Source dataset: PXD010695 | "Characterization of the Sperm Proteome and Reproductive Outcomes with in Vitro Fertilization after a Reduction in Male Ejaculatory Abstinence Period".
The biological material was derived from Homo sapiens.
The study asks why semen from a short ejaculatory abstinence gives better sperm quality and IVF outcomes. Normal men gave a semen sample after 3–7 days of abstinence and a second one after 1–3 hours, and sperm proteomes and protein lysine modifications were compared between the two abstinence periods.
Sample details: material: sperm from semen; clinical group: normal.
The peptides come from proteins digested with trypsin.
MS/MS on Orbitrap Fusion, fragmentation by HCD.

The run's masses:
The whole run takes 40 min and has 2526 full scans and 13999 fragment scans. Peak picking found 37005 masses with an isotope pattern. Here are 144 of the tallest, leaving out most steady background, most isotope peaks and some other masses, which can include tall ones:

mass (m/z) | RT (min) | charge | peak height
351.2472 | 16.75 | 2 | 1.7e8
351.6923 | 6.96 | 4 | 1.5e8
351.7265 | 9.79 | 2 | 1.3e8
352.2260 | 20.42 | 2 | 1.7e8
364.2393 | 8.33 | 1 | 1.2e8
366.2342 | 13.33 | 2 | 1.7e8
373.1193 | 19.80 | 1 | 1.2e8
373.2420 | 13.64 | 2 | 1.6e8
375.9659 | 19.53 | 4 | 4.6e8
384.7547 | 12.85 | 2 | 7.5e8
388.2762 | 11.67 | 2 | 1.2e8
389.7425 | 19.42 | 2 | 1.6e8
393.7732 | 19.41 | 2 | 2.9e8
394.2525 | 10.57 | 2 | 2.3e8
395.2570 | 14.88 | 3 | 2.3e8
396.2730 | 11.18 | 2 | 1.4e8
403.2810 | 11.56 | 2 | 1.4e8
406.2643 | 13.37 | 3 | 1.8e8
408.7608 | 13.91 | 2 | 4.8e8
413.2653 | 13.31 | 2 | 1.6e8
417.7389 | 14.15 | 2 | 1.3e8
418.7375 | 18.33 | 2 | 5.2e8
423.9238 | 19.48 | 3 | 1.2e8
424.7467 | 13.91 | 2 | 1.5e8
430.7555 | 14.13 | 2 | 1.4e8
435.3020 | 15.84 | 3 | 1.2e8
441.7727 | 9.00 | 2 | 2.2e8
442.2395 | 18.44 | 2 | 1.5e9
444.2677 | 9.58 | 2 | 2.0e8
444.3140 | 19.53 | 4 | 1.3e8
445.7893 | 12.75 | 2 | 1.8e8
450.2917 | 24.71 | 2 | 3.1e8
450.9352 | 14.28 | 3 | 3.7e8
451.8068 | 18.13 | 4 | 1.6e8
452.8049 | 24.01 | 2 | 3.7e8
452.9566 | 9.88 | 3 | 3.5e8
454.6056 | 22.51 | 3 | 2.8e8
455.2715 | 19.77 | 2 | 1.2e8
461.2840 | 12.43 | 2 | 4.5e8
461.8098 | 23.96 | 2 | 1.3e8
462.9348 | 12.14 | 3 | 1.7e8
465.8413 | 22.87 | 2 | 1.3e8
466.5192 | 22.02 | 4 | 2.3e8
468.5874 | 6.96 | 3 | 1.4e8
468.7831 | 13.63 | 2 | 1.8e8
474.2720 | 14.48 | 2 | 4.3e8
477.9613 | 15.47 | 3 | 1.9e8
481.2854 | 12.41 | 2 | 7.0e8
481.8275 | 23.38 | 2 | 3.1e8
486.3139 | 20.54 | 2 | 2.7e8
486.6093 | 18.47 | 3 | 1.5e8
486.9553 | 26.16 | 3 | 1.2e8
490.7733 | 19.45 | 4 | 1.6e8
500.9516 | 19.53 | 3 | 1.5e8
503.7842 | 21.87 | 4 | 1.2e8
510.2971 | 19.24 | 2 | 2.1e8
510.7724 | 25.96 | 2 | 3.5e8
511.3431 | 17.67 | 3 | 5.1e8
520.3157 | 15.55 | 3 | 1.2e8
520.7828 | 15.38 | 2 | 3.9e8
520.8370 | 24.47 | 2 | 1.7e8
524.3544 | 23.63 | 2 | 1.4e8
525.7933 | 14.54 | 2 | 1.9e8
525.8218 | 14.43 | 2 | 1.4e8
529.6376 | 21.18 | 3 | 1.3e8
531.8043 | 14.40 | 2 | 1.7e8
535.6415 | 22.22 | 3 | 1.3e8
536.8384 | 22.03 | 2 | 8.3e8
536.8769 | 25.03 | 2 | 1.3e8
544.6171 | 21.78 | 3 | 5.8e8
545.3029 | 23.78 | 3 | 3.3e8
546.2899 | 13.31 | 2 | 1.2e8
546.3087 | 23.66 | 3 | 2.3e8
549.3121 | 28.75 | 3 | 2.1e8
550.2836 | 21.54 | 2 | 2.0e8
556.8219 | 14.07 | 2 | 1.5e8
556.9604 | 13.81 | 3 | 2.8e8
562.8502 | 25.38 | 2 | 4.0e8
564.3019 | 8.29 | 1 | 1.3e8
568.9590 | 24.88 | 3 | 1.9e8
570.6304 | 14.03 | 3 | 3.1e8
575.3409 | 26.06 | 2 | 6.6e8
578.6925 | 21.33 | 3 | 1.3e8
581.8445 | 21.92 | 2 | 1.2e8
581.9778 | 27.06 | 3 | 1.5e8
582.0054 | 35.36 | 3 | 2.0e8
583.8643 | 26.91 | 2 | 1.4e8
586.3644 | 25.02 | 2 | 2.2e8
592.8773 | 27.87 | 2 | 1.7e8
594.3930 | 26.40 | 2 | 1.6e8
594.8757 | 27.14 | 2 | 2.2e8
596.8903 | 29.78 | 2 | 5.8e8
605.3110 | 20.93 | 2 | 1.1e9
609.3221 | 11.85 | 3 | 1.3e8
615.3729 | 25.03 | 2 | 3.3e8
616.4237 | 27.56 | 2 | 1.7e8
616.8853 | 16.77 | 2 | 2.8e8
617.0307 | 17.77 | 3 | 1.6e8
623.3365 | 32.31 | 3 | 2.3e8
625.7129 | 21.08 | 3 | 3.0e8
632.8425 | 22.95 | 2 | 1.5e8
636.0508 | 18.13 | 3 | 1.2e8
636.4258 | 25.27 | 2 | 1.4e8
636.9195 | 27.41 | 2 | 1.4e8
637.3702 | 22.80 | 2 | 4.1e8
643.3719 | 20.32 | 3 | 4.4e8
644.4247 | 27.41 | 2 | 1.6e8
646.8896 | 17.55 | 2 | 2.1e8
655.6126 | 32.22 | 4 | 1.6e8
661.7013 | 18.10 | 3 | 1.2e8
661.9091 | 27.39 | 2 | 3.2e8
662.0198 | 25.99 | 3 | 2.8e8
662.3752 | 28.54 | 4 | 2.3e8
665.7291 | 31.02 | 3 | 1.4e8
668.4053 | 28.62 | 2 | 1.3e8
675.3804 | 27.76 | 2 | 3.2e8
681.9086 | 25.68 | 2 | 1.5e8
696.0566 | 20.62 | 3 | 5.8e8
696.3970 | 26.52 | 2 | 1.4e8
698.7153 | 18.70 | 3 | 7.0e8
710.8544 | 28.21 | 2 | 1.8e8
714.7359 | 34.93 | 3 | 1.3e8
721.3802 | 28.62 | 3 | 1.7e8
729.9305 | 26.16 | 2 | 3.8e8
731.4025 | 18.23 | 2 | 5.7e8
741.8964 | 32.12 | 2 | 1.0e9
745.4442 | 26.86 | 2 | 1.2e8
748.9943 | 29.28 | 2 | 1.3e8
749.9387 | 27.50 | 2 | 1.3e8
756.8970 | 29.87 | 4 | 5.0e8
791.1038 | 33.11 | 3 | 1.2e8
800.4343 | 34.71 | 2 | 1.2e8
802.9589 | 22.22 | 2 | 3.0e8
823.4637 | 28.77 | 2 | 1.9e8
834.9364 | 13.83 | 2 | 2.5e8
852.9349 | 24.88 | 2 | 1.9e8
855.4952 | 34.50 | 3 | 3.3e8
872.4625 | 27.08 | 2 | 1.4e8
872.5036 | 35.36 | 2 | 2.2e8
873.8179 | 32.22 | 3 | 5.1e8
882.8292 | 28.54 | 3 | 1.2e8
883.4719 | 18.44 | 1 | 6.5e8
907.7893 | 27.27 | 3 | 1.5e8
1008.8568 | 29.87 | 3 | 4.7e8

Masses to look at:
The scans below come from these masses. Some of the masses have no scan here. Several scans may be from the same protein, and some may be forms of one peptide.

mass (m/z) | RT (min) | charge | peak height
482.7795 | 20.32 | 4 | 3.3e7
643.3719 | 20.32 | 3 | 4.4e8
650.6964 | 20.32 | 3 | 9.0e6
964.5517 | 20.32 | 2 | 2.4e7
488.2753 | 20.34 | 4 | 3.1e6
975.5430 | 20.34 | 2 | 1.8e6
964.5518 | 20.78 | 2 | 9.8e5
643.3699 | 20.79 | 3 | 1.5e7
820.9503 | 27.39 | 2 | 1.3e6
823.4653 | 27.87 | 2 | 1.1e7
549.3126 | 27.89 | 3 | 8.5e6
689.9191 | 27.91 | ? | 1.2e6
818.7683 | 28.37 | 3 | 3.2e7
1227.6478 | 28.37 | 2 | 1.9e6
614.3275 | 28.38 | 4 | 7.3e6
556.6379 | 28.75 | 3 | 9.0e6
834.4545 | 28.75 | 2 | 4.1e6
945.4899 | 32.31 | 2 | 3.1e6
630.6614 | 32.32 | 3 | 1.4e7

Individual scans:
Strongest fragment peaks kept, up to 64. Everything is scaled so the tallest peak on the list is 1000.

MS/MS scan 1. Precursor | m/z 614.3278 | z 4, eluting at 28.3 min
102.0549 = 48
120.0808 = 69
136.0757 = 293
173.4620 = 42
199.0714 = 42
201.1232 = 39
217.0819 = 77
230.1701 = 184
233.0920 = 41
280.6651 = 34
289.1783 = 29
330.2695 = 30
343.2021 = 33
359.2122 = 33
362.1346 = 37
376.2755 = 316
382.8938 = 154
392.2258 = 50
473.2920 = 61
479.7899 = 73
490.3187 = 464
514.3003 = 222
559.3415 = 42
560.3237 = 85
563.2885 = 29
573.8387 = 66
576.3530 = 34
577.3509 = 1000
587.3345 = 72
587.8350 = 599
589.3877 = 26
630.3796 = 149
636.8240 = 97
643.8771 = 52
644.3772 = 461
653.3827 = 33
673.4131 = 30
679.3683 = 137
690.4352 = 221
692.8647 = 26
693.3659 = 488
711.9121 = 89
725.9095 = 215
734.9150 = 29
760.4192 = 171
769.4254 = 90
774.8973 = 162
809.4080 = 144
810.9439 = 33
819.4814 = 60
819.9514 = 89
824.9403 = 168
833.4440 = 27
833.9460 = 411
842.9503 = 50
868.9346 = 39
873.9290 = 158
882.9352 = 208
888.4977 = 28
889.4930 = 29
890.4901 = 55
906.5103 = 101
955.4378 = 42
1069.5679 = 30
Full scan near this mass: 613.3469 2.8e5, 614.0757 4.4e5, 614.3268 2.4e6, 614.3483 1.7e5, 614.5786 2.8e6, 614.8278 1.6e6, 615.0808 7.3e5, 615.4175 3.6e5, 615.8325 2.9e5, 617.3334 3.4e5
Identified fragments:
| m/z | ion |
|---|---|
| 102.0549 | imm. E |
| 120.0808 | imm. F |
| 136.0757 | imm. Y |
| 199.0714 | internal-SE-18 |
| 201.1232 | internal-LS |
| 217.0819 | internal-SE |
| 230.1701 | intact tag |
| 280.6651 | y_3-17^2 |
| 289.1783 | y_3^2 |
| 359.2122 | b_1 |
| 376.2755 | y_1 |
| 473.2920 | y_2-17 |
| 479.7899 | b_5^2 |
| 490.3187 | y_2 |
| 514.3003 | b_6-98^2 |
| 559.3415 | y_3-18 |
| 560.3237 | y_3-17 |
| 563.2885 | b_6^2 |
| 577.3509 | y_3 |
| 587.8350 | b_7-98^2 |
| 636.8240 | b_7^2 |
| 644.3772 | b_8-98^2 |
| 673.4131 | y_4-17 |
| 690.4352 | y_4 |
| 693.3659 | b_8^2 |
| 725.9095 | b_9-98^2 |
| 769.4254 | b_10-98^2 |
| 774.8973 | b_9^2 |
| 809.4080 | b_10-18^2 |
| 819.4814 | y_5 |
| 833.9460 | b_11-98^2 |
| 873.9290 | b_11-18^2 |
| 882.9352 | b_11^2 |
| 888.4977 | y_6-18 |
| 889.4930 | y_6-18+i |
| 890.4901 | b_12-98^2 |
| 906.5103 | y_6 |
| 1069.5679 | y_7 |
Ranked matches:
1) [TMT6plex]-EGGQK[TMT6plex]S[Phospho]FLYSELSNK[TMT6plex]	98%
From: A-kinase anchor protein 4 (AKAP4, Q5JQC9)

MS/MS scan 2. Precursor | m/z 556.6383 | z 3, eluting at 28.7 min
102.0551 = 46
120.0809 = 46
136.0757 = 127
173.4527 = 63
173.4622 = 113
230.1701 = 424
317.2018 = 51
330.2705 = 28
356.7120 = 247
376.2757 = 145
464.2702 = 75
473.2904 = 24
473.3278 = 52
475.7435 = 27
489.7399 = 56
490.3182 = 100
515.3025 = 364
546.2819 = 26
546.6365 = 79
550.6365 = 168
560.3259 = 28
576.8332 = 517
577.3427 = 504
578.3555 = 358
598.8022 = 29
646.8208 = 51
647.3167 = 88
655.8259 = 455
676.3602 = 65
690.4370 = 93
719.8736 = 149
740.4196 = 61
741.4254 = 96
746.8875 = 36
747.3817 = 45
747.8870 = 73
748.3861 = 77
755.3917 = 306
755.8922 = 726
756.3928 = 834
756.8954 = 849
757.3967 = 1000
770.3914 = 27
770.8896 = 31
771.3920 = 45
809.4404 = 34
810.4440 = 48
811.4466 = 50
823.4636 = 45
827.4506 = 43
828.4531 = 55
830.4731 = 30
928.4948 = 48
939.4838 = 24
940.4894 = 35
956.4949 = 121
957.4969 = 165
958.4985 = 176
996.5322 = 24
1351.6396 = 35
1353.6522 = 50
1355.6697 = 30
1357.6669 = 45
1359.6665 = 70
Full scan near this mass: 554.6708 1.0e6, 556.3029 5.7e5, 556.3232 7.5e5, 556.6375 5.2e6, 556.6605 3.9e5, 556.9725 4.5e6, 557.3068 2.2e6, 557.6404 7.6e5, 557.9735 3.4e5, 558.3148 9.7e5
Relative to scan 1, the neutral mass is about 786.39 Da lighter. Recurring here: scan 1's y_1, y_2 and y_4.
Identified fragments:
| m/z | ion |
|---|---|
| 120.0809 | imm. F |
| 136.0757 | imm. Y |
| 230.1701 | intact tag |
| 317.2018 | b_1 |
| 376.2757 | y_1 |
| 464.2702 | b_2 |
| 473.2904 | y_2-17 |
| 490.3182 | y_2 |
| 546.2819 | y_7^2 |
| 550.6365 | p-18^3 |
| 560.3259 | y_3-17 |
| 676.3602 | y_9^2 |
| 690.4370 | y_4 |
| 740.4196 | b_4 |
| 809.4404 | b_5-18 |
| 827.4506 | b_5 |
| 928.4948 | y_6 |
Ranked matches:
1) [TMT6plex]-SFLYSELSNK[TMT6plex] with a sodium ion in place of a proton (+21.982 Da); the site is not settled	75%
From: A-kinase anchor protein 4 (AKAP4, Q5JQC9), if the peptide is right

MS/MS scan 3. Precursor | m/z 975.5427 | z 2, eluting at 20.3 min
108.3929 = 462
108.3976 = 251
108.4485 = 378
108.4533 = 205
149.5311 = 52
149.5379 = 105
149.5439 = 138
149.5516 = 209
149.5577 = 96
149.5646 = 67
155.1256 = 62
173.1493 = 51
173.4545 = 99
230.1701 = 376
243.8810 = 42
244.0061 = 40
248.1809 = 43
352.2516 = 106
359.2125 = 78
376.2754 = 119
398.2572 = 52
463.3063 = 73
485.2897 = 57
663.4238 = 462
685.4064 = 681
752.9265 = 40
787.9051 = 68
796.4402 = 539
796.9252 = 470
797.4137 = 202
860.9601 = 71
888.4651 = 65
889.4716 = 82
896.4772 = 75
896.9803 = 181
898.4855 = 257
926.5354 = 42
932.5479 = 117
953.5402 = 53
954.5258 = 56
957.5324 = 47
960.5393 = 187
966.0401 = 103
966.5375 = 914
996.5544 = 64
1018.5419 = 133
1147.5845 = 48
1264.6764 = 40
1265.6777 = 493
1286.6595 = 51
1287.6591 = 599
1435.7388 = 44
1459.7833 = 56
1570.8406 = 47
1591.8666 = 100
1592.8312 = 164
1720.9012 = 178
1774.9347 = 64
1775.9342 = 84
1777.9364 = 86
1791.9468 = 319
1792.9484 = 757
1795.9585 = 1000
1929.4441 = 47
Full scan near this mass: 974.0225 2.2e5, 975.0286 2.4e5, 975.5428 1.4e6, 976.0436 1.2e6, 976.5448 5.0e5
Identified fragments:
| m/z | ion |
|---|---|
| 230.1701 | intact tag |
| 359.2125 | b_1 |
| 376.2754 | y_1 |
| 463.3063 | y_2 |
| 663.4238 | y_4 |
| 752.9265 | y_9^2 |
| 787.9051 | b_10^2 |
| 796.4402 | y_10^2 |
| 932.5479 | b_4 |
| 966.5375 | p-18^2 |
| 1018.5419 | y_7 |
| 1147.5845 | y_8 |
| 1287.6591 | b_7 |
| 1591.8666 | y_10 |
Ranked matches:
1) [TMT6plex]-ESK[TMT6plex]EFADSISK[TMT6plex], carrying a sodium ion in place of a proton (+21.982 Da) at an undetermined site	90%
From: A-kinase anchor protein 4 (AKAP4, Q5JQC9)

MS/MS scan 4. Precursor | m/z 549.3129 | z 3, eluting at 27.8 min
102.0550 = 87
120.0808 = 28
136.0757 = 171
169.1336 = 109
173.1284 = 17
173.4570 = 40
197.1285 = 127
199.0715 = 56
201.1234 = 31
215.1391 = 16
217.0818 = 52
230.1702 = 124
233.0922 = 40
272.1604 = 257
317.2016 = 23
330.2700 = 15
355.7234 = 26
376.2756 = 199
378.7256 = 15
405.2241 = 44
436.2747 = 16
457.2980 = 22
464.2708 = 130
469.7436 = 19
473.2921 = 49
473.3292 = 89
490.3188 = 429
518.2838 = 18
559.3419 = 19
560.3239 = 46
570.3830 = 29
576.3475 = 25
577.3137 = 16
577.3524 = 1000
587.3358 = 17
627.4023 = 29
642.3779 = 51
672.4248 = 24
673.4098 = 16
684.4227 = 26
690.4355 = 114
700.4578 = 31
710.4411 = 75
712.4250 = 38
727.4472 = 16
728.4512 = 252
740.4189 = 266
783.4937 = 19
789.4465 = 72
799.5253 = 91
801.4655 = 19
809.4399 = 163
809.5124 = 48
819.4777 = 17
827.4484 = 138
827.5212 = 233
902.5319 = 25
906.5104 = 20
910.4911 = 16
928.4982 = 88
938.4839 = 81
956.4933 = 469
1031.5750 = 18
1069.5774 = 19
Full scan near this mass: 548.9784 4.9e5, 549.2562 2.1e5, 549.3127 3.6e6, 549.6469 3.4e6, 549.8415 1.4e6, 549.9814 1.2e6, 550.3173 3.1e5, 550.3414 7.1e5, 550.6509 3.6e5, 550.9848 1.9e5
Relative to scan 1, the neutral mass is about 808.37 Da lighter. Recurring here: scan 1's y_1, y_2, y_4, y_5 and y_6.
Identified fragments:
| m/z | ion |
|---|---|
| 102.0550 | imm. E |
| 120.0808 | imm. F |
| 136.0757 | imm. Y |
| 173.1284 | internal-LS-28 |
| 199.0715 | internal-SE-18 |
| 201.1234 | internal-LS |
| 217.0818 | internal-SE |
| 230.1702 | intact tag |
| 317.2016 | b_1 |
| 376.2756 | y_1 |
| 436.2747 | a_2 |
| 464.2708 | b_2 |
| 473.2921 | y_2-17 |
| 490.3188 | y_2 |
| 559.3419 | b_3-18 |
| 560.3239 | y_3-17 |
| 577.3524 | b_3 |
| 672.4248 | y_4-18 |
| 673.4098 | y_4-17 |
| 690.4355 | y_4 |
| 712.4250 | a_4 |
| 740.4189 | b_4 |
| 801.4655 | y_5-18 |
| 809.4399 | b_5-18 |
| 819.4777 | y_5 |
| 827.4484 | b_5 |
| 906.5104 | y_6 |
| 928.4982 | a_6 |
| 938.4839 | b_6-18 |
| 956.4933 | b_6 |
| 1069.5774 | b_7 |
Ranked matches:
1) [TMT6plex]-SFLYSELSNK[TMT6plex]	99%
From: A-kinase anchor protein 4 (AKAP4, Q5JQC9)

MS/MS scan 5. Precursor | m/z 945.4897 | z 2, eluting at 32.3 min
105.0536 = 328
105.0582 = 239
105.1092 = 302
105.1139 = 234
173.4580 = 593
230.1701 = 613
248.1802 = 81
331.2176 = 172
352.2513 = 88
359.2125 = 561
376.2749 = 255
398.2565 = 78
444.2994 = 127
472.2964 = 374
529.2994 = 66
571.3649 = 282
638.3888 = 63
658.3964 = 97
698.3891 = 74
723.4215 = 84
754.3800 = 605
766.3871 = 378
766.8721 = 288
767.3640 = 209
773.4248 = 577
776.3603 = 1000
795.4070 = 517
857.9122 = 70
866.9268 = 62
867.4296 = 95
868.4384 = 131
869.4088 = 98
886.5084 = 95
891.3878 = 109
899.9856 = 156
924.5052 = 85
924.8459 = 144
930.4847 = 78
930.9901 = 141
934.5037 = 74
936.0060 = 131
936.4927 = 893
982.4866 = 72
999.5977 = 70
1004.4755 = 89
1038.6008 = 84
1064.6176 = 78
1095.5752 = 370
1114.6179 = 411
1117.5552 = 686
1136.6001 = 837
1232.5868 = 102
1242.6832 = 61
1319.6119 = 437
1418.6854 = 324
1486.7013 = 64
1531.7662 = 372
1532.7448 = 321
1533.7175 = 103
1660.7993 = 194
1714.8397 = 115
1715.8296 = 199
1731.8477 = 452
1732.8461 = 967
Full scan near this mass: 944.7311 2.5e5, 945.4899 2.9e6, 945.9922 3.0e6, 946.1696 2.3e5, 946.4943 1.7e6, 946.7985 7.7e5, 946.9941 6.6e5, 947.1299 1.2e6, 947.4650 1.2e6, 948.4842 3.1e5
Identified fragments:
| m/z | ion |
|---|---|
| 230.1701 | intact tag |
| 331.2176 | a_1 |
| 359.2125 | b_1 |
| 376.2749 | y_1 |
| 444.2994 | a_2 |
| 472.2964 | b_2 |
| 571.3649 | b_3 |
| 658.3964 | b_4 |
| 754.3800 | y_4 |
| 766.3871 | y_11^2 |
| 773.4248 | b_5 |
| 886.5084 | b_6 |
| 891.3878 | y_5 |
| 936.4927 | p-18^2 |
| 999.5977 | b_7 |
| 1004.4755 | y_6 |
| 1117.5552 | y_7 |
| 1136.6001 | b_8 |
| 1232.5868 | y_8 |
| 1319.6119 | y_9 |
| 1418.6854 | y_10 |
| 1531.7662 | y_11 |
Ranked matches:
1) [TMT6plex]-EIVSDLIDSC[Carbamidomethyl]MK[TMT6plex] with a sodium ion in place of a proton (+21.982 Da) (unlocalised)	90%
From: A-kinase anchor protein 4 (AKAP4, Q5JQC9)

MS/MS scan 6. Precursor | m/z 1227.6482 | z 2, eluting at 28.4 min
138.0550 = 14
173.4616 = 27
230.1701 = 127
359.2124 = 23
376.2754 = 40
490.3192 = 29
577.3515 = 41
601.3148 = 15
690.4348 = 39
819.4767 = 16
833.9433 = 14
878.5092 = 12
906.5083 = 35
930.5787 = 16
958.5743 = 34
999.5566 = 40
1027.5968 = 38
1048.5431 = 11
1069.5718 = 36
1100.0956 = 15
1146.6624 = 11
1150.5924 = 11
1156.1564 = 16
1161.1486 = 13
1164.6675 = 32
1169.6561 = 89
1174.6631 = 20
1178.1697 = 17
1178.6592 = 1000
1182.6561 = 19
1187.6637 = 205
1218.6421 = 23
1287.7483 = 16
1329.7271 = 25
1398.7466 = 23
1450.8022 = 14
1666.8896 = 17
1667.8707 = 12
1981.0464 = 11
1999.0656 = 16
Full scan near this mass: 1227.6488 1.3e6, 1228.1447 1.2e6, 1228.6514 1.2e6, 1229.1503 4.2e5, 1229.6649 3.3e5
Same neutral mass as scan 1, at another charge and at about the same time. The peaks in common include scan 1's b_1, y_1, y_2, y_3, y_4, y_5, y_6 and y_7.
Identified fragments:
| m/z | ion |
|---|---|
| 230.1701 | intact tag |
| 359.2124 | b_1 |
| 376.2754 | y_1 |
| 490.3192 | y_2 |
| 577.3515 | y_3 |
| 601.3148 | b_4 |
| 690.4348 | y_4 |
| 819.4767 | y_5 |
| 833.9433 | b_11-98^2 |
| 878.5092 | y_11-98^2 |
| 906.5083 | y_6 |
| 930.5787 | a_5 |
| 958.5743 | b_5 |
| 999.5566 | y_14-98^2 |
| 1027.5968 | b_6-98 |
| 1048.5431 | y_14^2 |
| 1069.5718 | y_7 |
| 1174.6631 | b_7-98 |
| 1178.6592 | p-98^2 |
| 1182.6561 | y_8 |
| 1218.6421 | p-18^2 |
| 1287.7483 | b_8-98 |
| 1329.7271 | y_9 |
| 1398.7466 | y_10-98 |
| 1450.8022 | b_9-98 |
| 1666.8896 | b_11-98 |
| 1981.0464 | b_14-98 |
Ranked matches:
1) [TMT6plex]-EGGQK[TMT6plex]S[Phospho]FLYSELSNK[TMT6plex]	99%
From: A-kinase anchor protein 4 (AKAP4, Q5JQC9)

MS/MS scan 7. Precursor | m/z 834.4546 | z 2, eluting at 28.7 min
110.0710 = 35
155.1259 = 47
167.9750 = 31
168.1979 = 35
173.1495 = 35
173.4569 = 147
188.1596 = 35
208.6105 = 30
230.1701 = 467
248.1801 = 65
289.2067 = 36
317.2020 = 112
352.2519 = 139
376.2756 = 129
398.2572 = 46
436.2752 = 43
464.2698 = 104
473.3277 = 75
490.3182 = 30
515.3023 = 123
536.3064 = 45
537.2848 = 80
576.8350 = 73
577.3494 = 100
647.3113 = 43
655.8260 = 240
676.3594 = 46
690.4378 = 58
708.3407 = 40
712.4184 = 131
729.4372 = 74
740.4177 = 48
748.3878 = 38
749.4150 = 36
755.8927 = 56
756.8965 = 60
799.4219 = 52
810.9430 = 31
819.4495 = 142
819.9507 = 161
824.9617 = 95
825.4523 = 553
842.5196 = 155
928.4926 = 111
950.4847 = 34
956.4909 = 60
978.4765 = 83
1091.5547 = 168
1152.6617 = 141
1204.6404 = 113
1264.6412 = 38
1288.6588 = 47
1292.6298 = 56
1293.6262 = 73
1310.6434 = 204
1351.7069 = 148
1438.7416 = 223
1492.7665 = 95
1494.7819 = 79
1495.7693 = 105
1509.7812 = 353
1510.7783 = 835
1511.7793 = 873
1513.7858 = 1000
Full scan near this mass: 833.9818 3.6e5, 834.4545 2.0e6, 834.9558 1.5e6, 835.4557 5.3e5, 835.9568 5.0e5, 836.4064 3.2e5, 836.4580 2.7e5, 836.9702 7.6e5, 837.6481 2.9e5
Compared with scan 4, this peptide measures about 21.98 Da heavier. The peaks in common include that scan's b_1, b_2, b_3, b_4, y_1, y_2 and y_4. Shifted by that mass: that scan's b_6 to 978.4765, b_7 to 1091.5547, y_6 to 928.4926.
Identified fragments:
| m/z | ion |
|---|---|
| 230.1701 | intact tag |
| 289.2067 | a_1 |
| 317.2020 | b_1 |
| 376.2756 | y_1 |
| 436.2752 | a_2 |
| 464.2698 | b_2 |
| 490.3182 | y_2 |
| 577.3494 | b_3 |
| 676.3594 | y_9^2 |
| 690.4378 | y_4 |
| 712.4184 | a_4 |
| 740.4177 | b_4 |
| 825.4523 | p-18^2 |
| 928.4926 | y_6 |
| 950.4847 | a_6 |
| 978.4765 | b_6 |
| 1091.5547 | b_7 |
| 1204.6404 | y_8 |
| 1264.6412 | a_9 |
| 1292.6298 | b_9 |
| 1293.6262 | b_9+i |
| 1351.7069 | y_9 |
Ranked matches:
1) [TMT6plex]-SFLYSELSNK[TMT6plex] and a sodium ion in place of a proton (+21.982 Da), position not fixed by the fragments	90%
From: A-kinase anchor protein 4 (AKAP4, Q5JQC9)

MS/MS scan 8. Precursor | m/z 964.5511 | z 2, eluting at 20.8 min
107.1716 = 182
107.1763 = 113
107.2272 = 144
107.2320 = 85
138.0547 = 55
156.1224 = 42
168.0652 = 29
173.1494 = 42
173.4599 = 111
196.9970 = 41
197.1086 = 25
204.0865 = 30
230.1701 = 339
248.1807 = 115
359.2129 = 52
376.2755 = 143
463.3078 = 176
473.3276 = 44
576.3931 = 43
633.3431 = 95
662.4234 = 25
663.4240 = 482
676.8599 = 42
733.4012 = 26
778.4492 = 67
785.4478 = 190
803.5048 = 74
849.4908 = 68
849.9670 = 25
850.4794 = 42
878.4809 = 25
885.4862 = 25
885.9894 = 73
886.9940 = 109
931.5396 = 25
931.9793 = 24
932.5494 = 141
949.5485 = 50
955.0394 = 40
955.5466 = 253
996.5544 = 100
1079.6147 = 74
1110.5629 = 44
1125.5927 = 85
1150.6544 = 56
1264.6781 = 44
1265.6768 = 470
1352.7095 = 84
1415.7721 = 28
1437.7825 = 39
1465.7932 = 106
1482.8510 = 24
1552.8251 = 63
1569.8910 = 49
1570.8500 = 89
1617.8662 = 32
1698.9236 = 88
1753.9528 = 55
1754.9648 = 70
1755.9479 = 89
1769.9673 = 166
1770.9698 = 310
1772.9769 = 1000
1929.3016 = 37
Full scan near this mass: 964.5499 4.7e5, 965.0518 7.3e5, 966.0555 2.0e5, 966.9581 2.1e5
Compared with scan 3, this peptide measures about 21.98 Da lighter. Recurring here: scan 3's b_1, b_4, y_1, y_2 and y_4. Moved by the same mass, divided by the ion's charge: that scan's b_7 to 1265.6768, y_7 to 996.5544, y_8 to 1125.5927, y_10 to 1569.8910, y_10^2 to 785.4478.
Identified fragments:
| m/z | ion |
|---|---|
| 230.1701 | intact tag |
| 359.2129 | b_1 |
| 376.2755 | y_1 |
| 463.3078 | y_2 |
| 576.3931 | y_3 |
| 633.3431 | b_7^2 |
| 663.4240 | y_4 |
| 676.8599 | b_8^2 |
| 733.4012 | b_9^2 |
| 778.4492 | y_5 |
| 785.4478 | y_10^2 |
| 803.5048 | b_3 |
| 849.4908 | y_6 |
| 932.5494 | b_4 |
| 955.5466 | p-18^2 |
| 996.5544 | y_7 |
| 1079.6147 | b_5 |
| 1125.5927 | y_8 |
| 1150.6544 | b_6 |
| 1265.6768 | b_7 |
| 1352.7095 | b_8 |
| 1465.7932 | b_9 |
| 1482.8510 | y_9 |
| 1552.8251 | b_10 |
| 1569.8910 | y_10 |
Ranked matches:
1) [TMT6plex]-ESK[TMT6plex]EFADSISK[TMT6plex]	99%
From: A-kinase anchor protein 4 (AKAP4, Q5JQC9)

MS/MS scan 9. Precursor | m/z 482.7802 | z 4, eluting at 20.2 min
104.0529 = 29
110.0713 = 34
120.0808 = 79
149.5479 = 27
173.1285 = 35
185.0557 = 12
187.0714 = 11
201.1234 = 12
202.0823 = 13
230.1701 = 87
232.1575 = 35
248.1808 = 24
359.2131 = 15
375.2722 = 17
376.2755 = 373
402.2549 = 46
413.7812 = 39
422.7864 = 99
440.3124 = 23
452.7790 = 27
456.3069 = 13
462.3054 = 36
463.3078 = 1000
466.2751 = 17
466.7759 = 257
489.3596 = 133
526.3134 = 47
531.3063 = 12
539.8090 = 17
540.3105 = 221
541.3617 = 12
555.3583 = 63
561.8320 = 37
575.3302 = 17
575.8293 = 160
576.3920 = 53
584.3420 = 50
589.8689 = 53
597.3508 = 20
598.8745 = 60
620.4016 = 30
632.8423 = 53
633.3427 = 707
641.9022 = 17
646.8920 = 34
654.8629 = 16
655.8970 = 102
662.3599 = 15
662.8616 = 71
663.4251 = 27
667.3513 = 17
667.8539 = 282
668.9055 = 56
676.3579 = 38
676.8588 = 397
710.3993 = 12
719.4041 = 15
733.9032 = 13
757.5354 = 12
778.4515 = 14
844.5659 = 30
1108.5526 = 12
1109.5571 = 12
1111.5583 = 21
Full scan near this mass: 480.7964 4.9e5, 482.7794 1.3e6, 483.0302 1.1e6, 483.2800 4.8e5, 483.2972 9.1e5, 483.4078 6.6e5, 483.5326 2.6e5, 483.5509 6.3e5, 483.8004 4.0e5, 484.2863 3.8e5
Same neutral mass as scan 8, at another charge. Shared peaks include that scan's b_1, b_7^2, b_8^2, y_1, y_2, y_3, y_4 and y_5.
Identified fragments:
| m/z | ion |
|---|---|
| 120.0808 | imm. F |
| 173.1285 | internal-SI-28 |
| 187.0714 | internal-AD |
| 201.1234 | internal-SI |
| 230.1701 | intact tag |
| 232.1575 | y_2^2 |
| 359.2131 | b_1 |
| 376.2755 | y_1 |
| 402.2549 | b_3^2 |
| 463.3078 | y_2 |
| 466.7759 | b_4^2 |
| 531.3063 | b_5-18^2 |
| 540.3105 | b_5^2 |
| 575.8293 | b_6^2 |
| 576.3920 | y_3 |
| 633.3427 | b_7^2 |
| 663.4251 | y_4 |
| 667.8539 | b_8-18^2 |
| 676.8588 | b_8^2 |
| 778.4515 | y_5 |
Ranked matches:
1) [TMT6plex]-ESK[TMT6plex]EFADSISK[TMT6plex]	99%
From: A-kinase anchor protein 4 (AKAP4, Q5JQC9)

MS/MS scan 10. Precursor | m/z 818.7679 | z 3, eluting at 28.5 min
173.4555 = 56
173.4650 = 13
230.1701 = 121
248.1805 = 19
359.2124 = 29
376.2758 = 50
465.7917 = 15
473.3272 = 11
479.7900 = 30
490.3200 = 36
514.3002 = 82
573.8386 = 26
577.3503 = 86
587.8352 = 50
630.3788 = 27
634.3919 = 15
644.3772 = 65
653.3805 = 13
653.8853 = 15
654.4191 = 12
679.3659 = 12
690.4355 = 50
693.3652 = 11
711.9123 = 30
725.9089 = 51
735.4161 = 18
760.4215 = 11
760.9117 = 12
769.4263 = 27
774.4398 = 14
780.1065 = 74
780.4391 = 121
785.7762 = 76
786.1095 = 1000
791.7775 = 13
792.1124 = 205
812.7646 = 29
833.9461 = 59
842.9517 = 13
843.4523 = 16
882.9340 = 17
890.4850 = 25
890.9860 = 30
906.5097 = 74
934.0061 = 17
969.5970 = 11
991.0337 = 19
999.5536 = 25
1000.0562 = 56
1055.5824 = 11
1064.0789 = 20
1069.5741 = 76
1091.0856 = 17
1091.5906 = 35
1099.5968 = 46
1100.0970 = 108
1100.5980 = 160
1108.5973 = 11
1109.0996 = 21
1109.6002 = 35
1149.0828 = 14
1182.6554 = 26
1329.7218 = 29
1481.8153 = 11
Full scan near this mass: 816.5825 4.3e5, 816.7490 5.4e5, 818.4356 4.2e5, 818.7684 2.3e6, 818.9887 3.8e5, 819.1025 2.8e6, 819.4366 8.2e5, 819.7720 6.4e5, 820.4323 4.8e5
Same neutral mass as scan 6, at another charge and at about the same time. Shared peaks include that scan's y_1, y_2, y_3, y_4, y_6, y_7, y_8 and y_9.
Identified fragments:
| m/z | ion |
|---|---|
| 230.1701 | intact tag |
| 359.2124 | b_1 |
| 376.2758 | y_1 |
| 479.7900 | b_5^2 |
| 490.3200 | y_2 |
| 514.3002 | b_6-98^2 |
| 577.3503 | y_3 |
| 587.8352 | b_7-98^2 |
| 644.3772 | b_8-98^2 |
| 690.4355 | y_4 |
| 693.3652 | b_8^2 |
| 725.9089 | b_9-98^2 |
| 769.4263 | b_10-98^2 |
| 786.1095 | p-98^3 |
| 812.7646 | p-18^3 |
| 833.9461 | b_11-98^2 |
| 882.9340 | b_11^2 |
| 890.4850 | b_12-98^2 |
| 890.9860 | b_12-98^2+i |
| 906.5097 | y_6 |
| 934.0061 | b_13-98^2 |
| 991.0337 | b_14-98^2 |
| 999.5536 | y_14-98^2 |
| 1000.0562 | y_14-98^2+i |
| 1069.5741 | y_7 |
| 1182.6554 | y_8 |
| 1329.7218 | y_9 |
Ranked matches:
1) [TMT6plex]-EGGQK[TMT6plex]S[Phospho]FLYSELSNK[TMT6plex]	99%
From: A-kinase anchor protein 4 (AKAP4, Q5JQC9)

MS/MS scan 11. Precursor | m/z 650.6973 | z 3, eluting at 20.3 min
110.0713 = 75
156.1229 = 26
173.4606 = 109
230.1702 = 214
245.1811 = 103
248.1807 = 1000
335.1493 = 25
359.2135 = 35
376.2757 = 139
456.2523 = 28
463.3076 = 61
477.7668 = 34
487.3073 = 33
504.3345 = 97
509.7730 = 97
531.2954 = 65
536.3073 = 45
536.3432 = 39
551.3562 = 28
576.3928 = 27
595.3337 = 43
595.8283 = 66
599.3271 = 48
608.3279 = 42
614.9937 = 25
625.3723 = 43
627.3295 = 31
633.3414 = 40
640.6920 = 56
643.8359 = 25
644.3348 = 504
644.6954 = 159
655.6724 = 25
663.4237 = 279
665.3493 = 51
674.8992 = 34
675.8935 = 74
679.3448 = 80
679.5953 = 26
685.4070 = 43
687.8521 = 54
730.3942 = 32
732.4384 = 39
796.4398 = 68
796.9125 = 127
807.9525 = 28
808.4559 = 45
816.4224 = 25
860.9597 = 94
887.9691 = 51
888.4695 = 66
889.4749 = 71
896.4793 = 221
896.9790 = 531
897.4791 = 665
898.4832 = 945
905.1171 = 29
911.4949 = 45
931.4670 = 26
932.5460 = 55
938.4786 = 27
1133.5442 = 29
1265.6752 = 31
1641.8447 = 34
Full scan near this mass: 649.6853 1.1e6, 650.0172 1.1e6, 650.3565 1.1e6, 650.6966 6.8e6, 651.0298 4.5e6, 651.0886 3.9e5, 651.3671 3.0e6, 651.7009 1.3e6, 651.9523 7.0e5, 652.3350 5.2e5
Identified fragments: -
Ranked matches: no reliable match

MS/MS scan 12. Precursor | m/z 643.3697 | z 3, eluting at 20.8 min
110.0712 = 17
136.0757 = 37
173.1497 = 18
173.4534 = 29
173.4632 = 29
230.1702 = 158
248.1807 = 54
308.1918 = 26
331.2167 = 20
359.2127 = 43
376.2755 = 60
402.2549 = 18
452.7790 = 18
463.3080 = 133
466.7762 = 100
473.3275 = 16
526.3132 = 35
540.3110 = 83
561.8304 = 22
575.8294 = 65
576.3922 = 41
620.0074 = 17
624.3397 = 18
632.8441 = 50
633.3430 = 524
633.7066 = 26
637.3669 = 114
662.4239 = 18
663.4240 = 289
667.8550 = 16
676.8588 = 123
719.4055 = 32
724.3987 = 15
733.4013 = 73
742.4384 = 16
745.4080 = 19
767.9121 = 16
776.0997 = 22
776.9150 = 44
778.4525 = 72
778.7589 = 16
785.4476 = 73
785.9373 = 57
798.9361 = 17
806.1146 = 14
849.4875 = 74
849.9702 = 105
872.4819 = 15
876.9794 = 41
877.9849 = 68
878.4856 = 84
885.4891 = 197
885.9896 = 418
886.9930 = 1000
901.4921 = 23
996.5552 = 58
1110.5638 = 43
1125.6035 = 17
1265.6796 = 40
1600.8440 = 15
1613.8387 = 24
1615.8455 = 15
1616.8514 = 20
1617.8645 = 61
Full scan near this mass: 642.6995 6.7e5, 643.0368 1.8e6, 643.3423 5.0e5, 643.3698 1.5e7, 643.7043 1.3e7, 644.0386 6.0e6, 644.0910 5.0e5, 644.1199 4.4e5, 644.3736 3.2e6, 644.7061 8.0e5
The same neutral mass as scan 8, in a different charge state and at about the same time. The peaks in common include that scan's y_2, y_3, y_4, y_5, y_6, y_7, y_8 and y_10^2.
Identified fragments:
| m/z | ion |
|---|---|
| 230.1702 | intact tag |
| 331.2167 | a_1 |
| 359.2127 | b_1 |
| 376.2755 | y_1 |
| 402.2549 | b_3^2 |
| 463.3080 | y_2 |
| 466.7762 | b_4^2 |
| 540.3110 | b_5^2 |
| 575.8294 | b_6^2 |
| 576.3922 | y_3 |
| 624.3397 | b_7-18^2 |
| 633.3430 | b_7^2 |
| 637.3669 | p-18^3 |
| 663.4240 | y_4 |
| 667.8550 | b_8-18^2 |
| 676.8588 | b_8^2 |
| 724.3987 | b_9-18^2 |
| 733.4013 | b_9^2 |
| 767.9121 | b_10-18^2 |
| 776.9150 | b_10^2 |
| 778.4525 | y_5 |
| 785.4476 | y_10^2 |
| 849.4875 | y_6 |
| 996.5552 | y_7 |
| 1125.6035 | y_8 |
| 1265.6796 | b_7 |
Ranked matches:
1) [TMT6plex]-ESK[TMT6plex]EFADSISK[TMT6plex]	99%
From: A-kinase anchor protein 4 (AKAP4, Q5JQC9)

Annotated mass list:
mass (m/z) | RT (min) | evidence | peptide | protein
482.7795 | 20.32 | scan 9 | [TMT6plex]-ESK[TMT6plex]EFADSISK[TMT6plex] | AKAP4
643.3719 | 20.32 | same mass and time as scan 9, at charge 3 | [TMT6plex]-ESK[TMT6plex]EFADSISK[TMT6plex] | AKAP4
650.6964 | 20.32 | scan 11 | not assigned | -
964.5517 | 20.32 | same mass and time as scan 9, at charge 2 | [TMT6plex]-ESK[TMT6plex]EFADSISK[TMT6plex] | AKAP4
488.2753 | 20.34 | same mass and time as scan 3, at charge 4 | [TMT6plex]-ESK[TMT6plex]EFADSISK[TMT6plex] plus a sodium ion in place of a proton (+21.982 Da), site not determined | AKAP4
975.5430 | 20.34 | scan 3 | [TMT6plex]-ESK[TMT6plex]EFADSISK[TMT6plex] with a sodium ion in place of a proton (+21.982 Da) (unlocalised) | AKAP4
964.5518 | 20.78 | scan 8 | [TMT6plex]-ESK[TMT6plex]EFADSISK[TMT6plex] | AKAP4
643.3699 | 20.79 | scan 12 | [TMT6plex]-ESK[TMT6plex]EFADSISK[TMT6plex] | AKAP4
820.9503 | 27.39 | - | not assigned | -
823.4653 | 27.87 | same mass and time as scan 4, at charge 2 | [TMT6plex]-SFLYSELSNK[TMT6plex] | AKAP4
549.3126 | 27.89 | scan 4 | [TMT6plex]-SFLYSELSNK[TMT6plex] | AKAP4
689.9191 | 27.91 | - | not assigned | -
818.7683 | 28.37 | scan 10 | [TMT6plex]-EGGQK[TMT6plex]S[Phospho]FLYSELSNK[TMT6plex] | AKAP4
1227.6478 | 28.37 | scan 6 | [TMT6plex]-EGGQK[TMT6plex]S[Phospho]FLYSELSNK[TMT6plex] | AKAP4
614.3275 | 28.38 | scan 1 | [TMT6plex]-EGGQK[TMT6plex]S[Phospho]FLYSELSNK[TMT6plex] | AKAP4
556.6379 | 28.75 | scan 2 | [TMT6plex]-SFLYSELSNK[TMT6plex] and a sodium ion in place of a proton (+21.982 Da), position not fixed by the fragments (uncertain) | AKAP4, if the peptide is right
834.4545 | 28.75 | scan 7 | [TMT6plex]-SFLYSELSNK[TMT6plex] and a sodium ion in place of a proton (+21.982 Da), position not fixed by the fragments | AKAP4
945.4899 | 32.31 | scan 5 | [TMT6plex]-EIVSDLIDSC[Carbamidomethyl]MK[TMT6plex] + a sodium ion in place of a proton (+21.982 Da) (site open) | AKAP4
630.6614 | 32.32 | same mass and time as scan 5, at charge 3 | [TMT6plex]-EIVSDLIDSC[Carbamidomethyl]MK[TMT6plex], carrying a sodium ion in place of a proton (+21.982 Da) at an undetermined site | AKAP4

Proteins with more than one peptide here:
- Scans 1, 3, 4, 5, 6, 7, 8, 9, 10 and 12: 4 peptides of A-kinase anchor protein 4 (AKAP4, Q5JQC9). These scans cover residues 295-309, 321-331 and 377-388 of its 854 residues. Scan 2 may belong here too.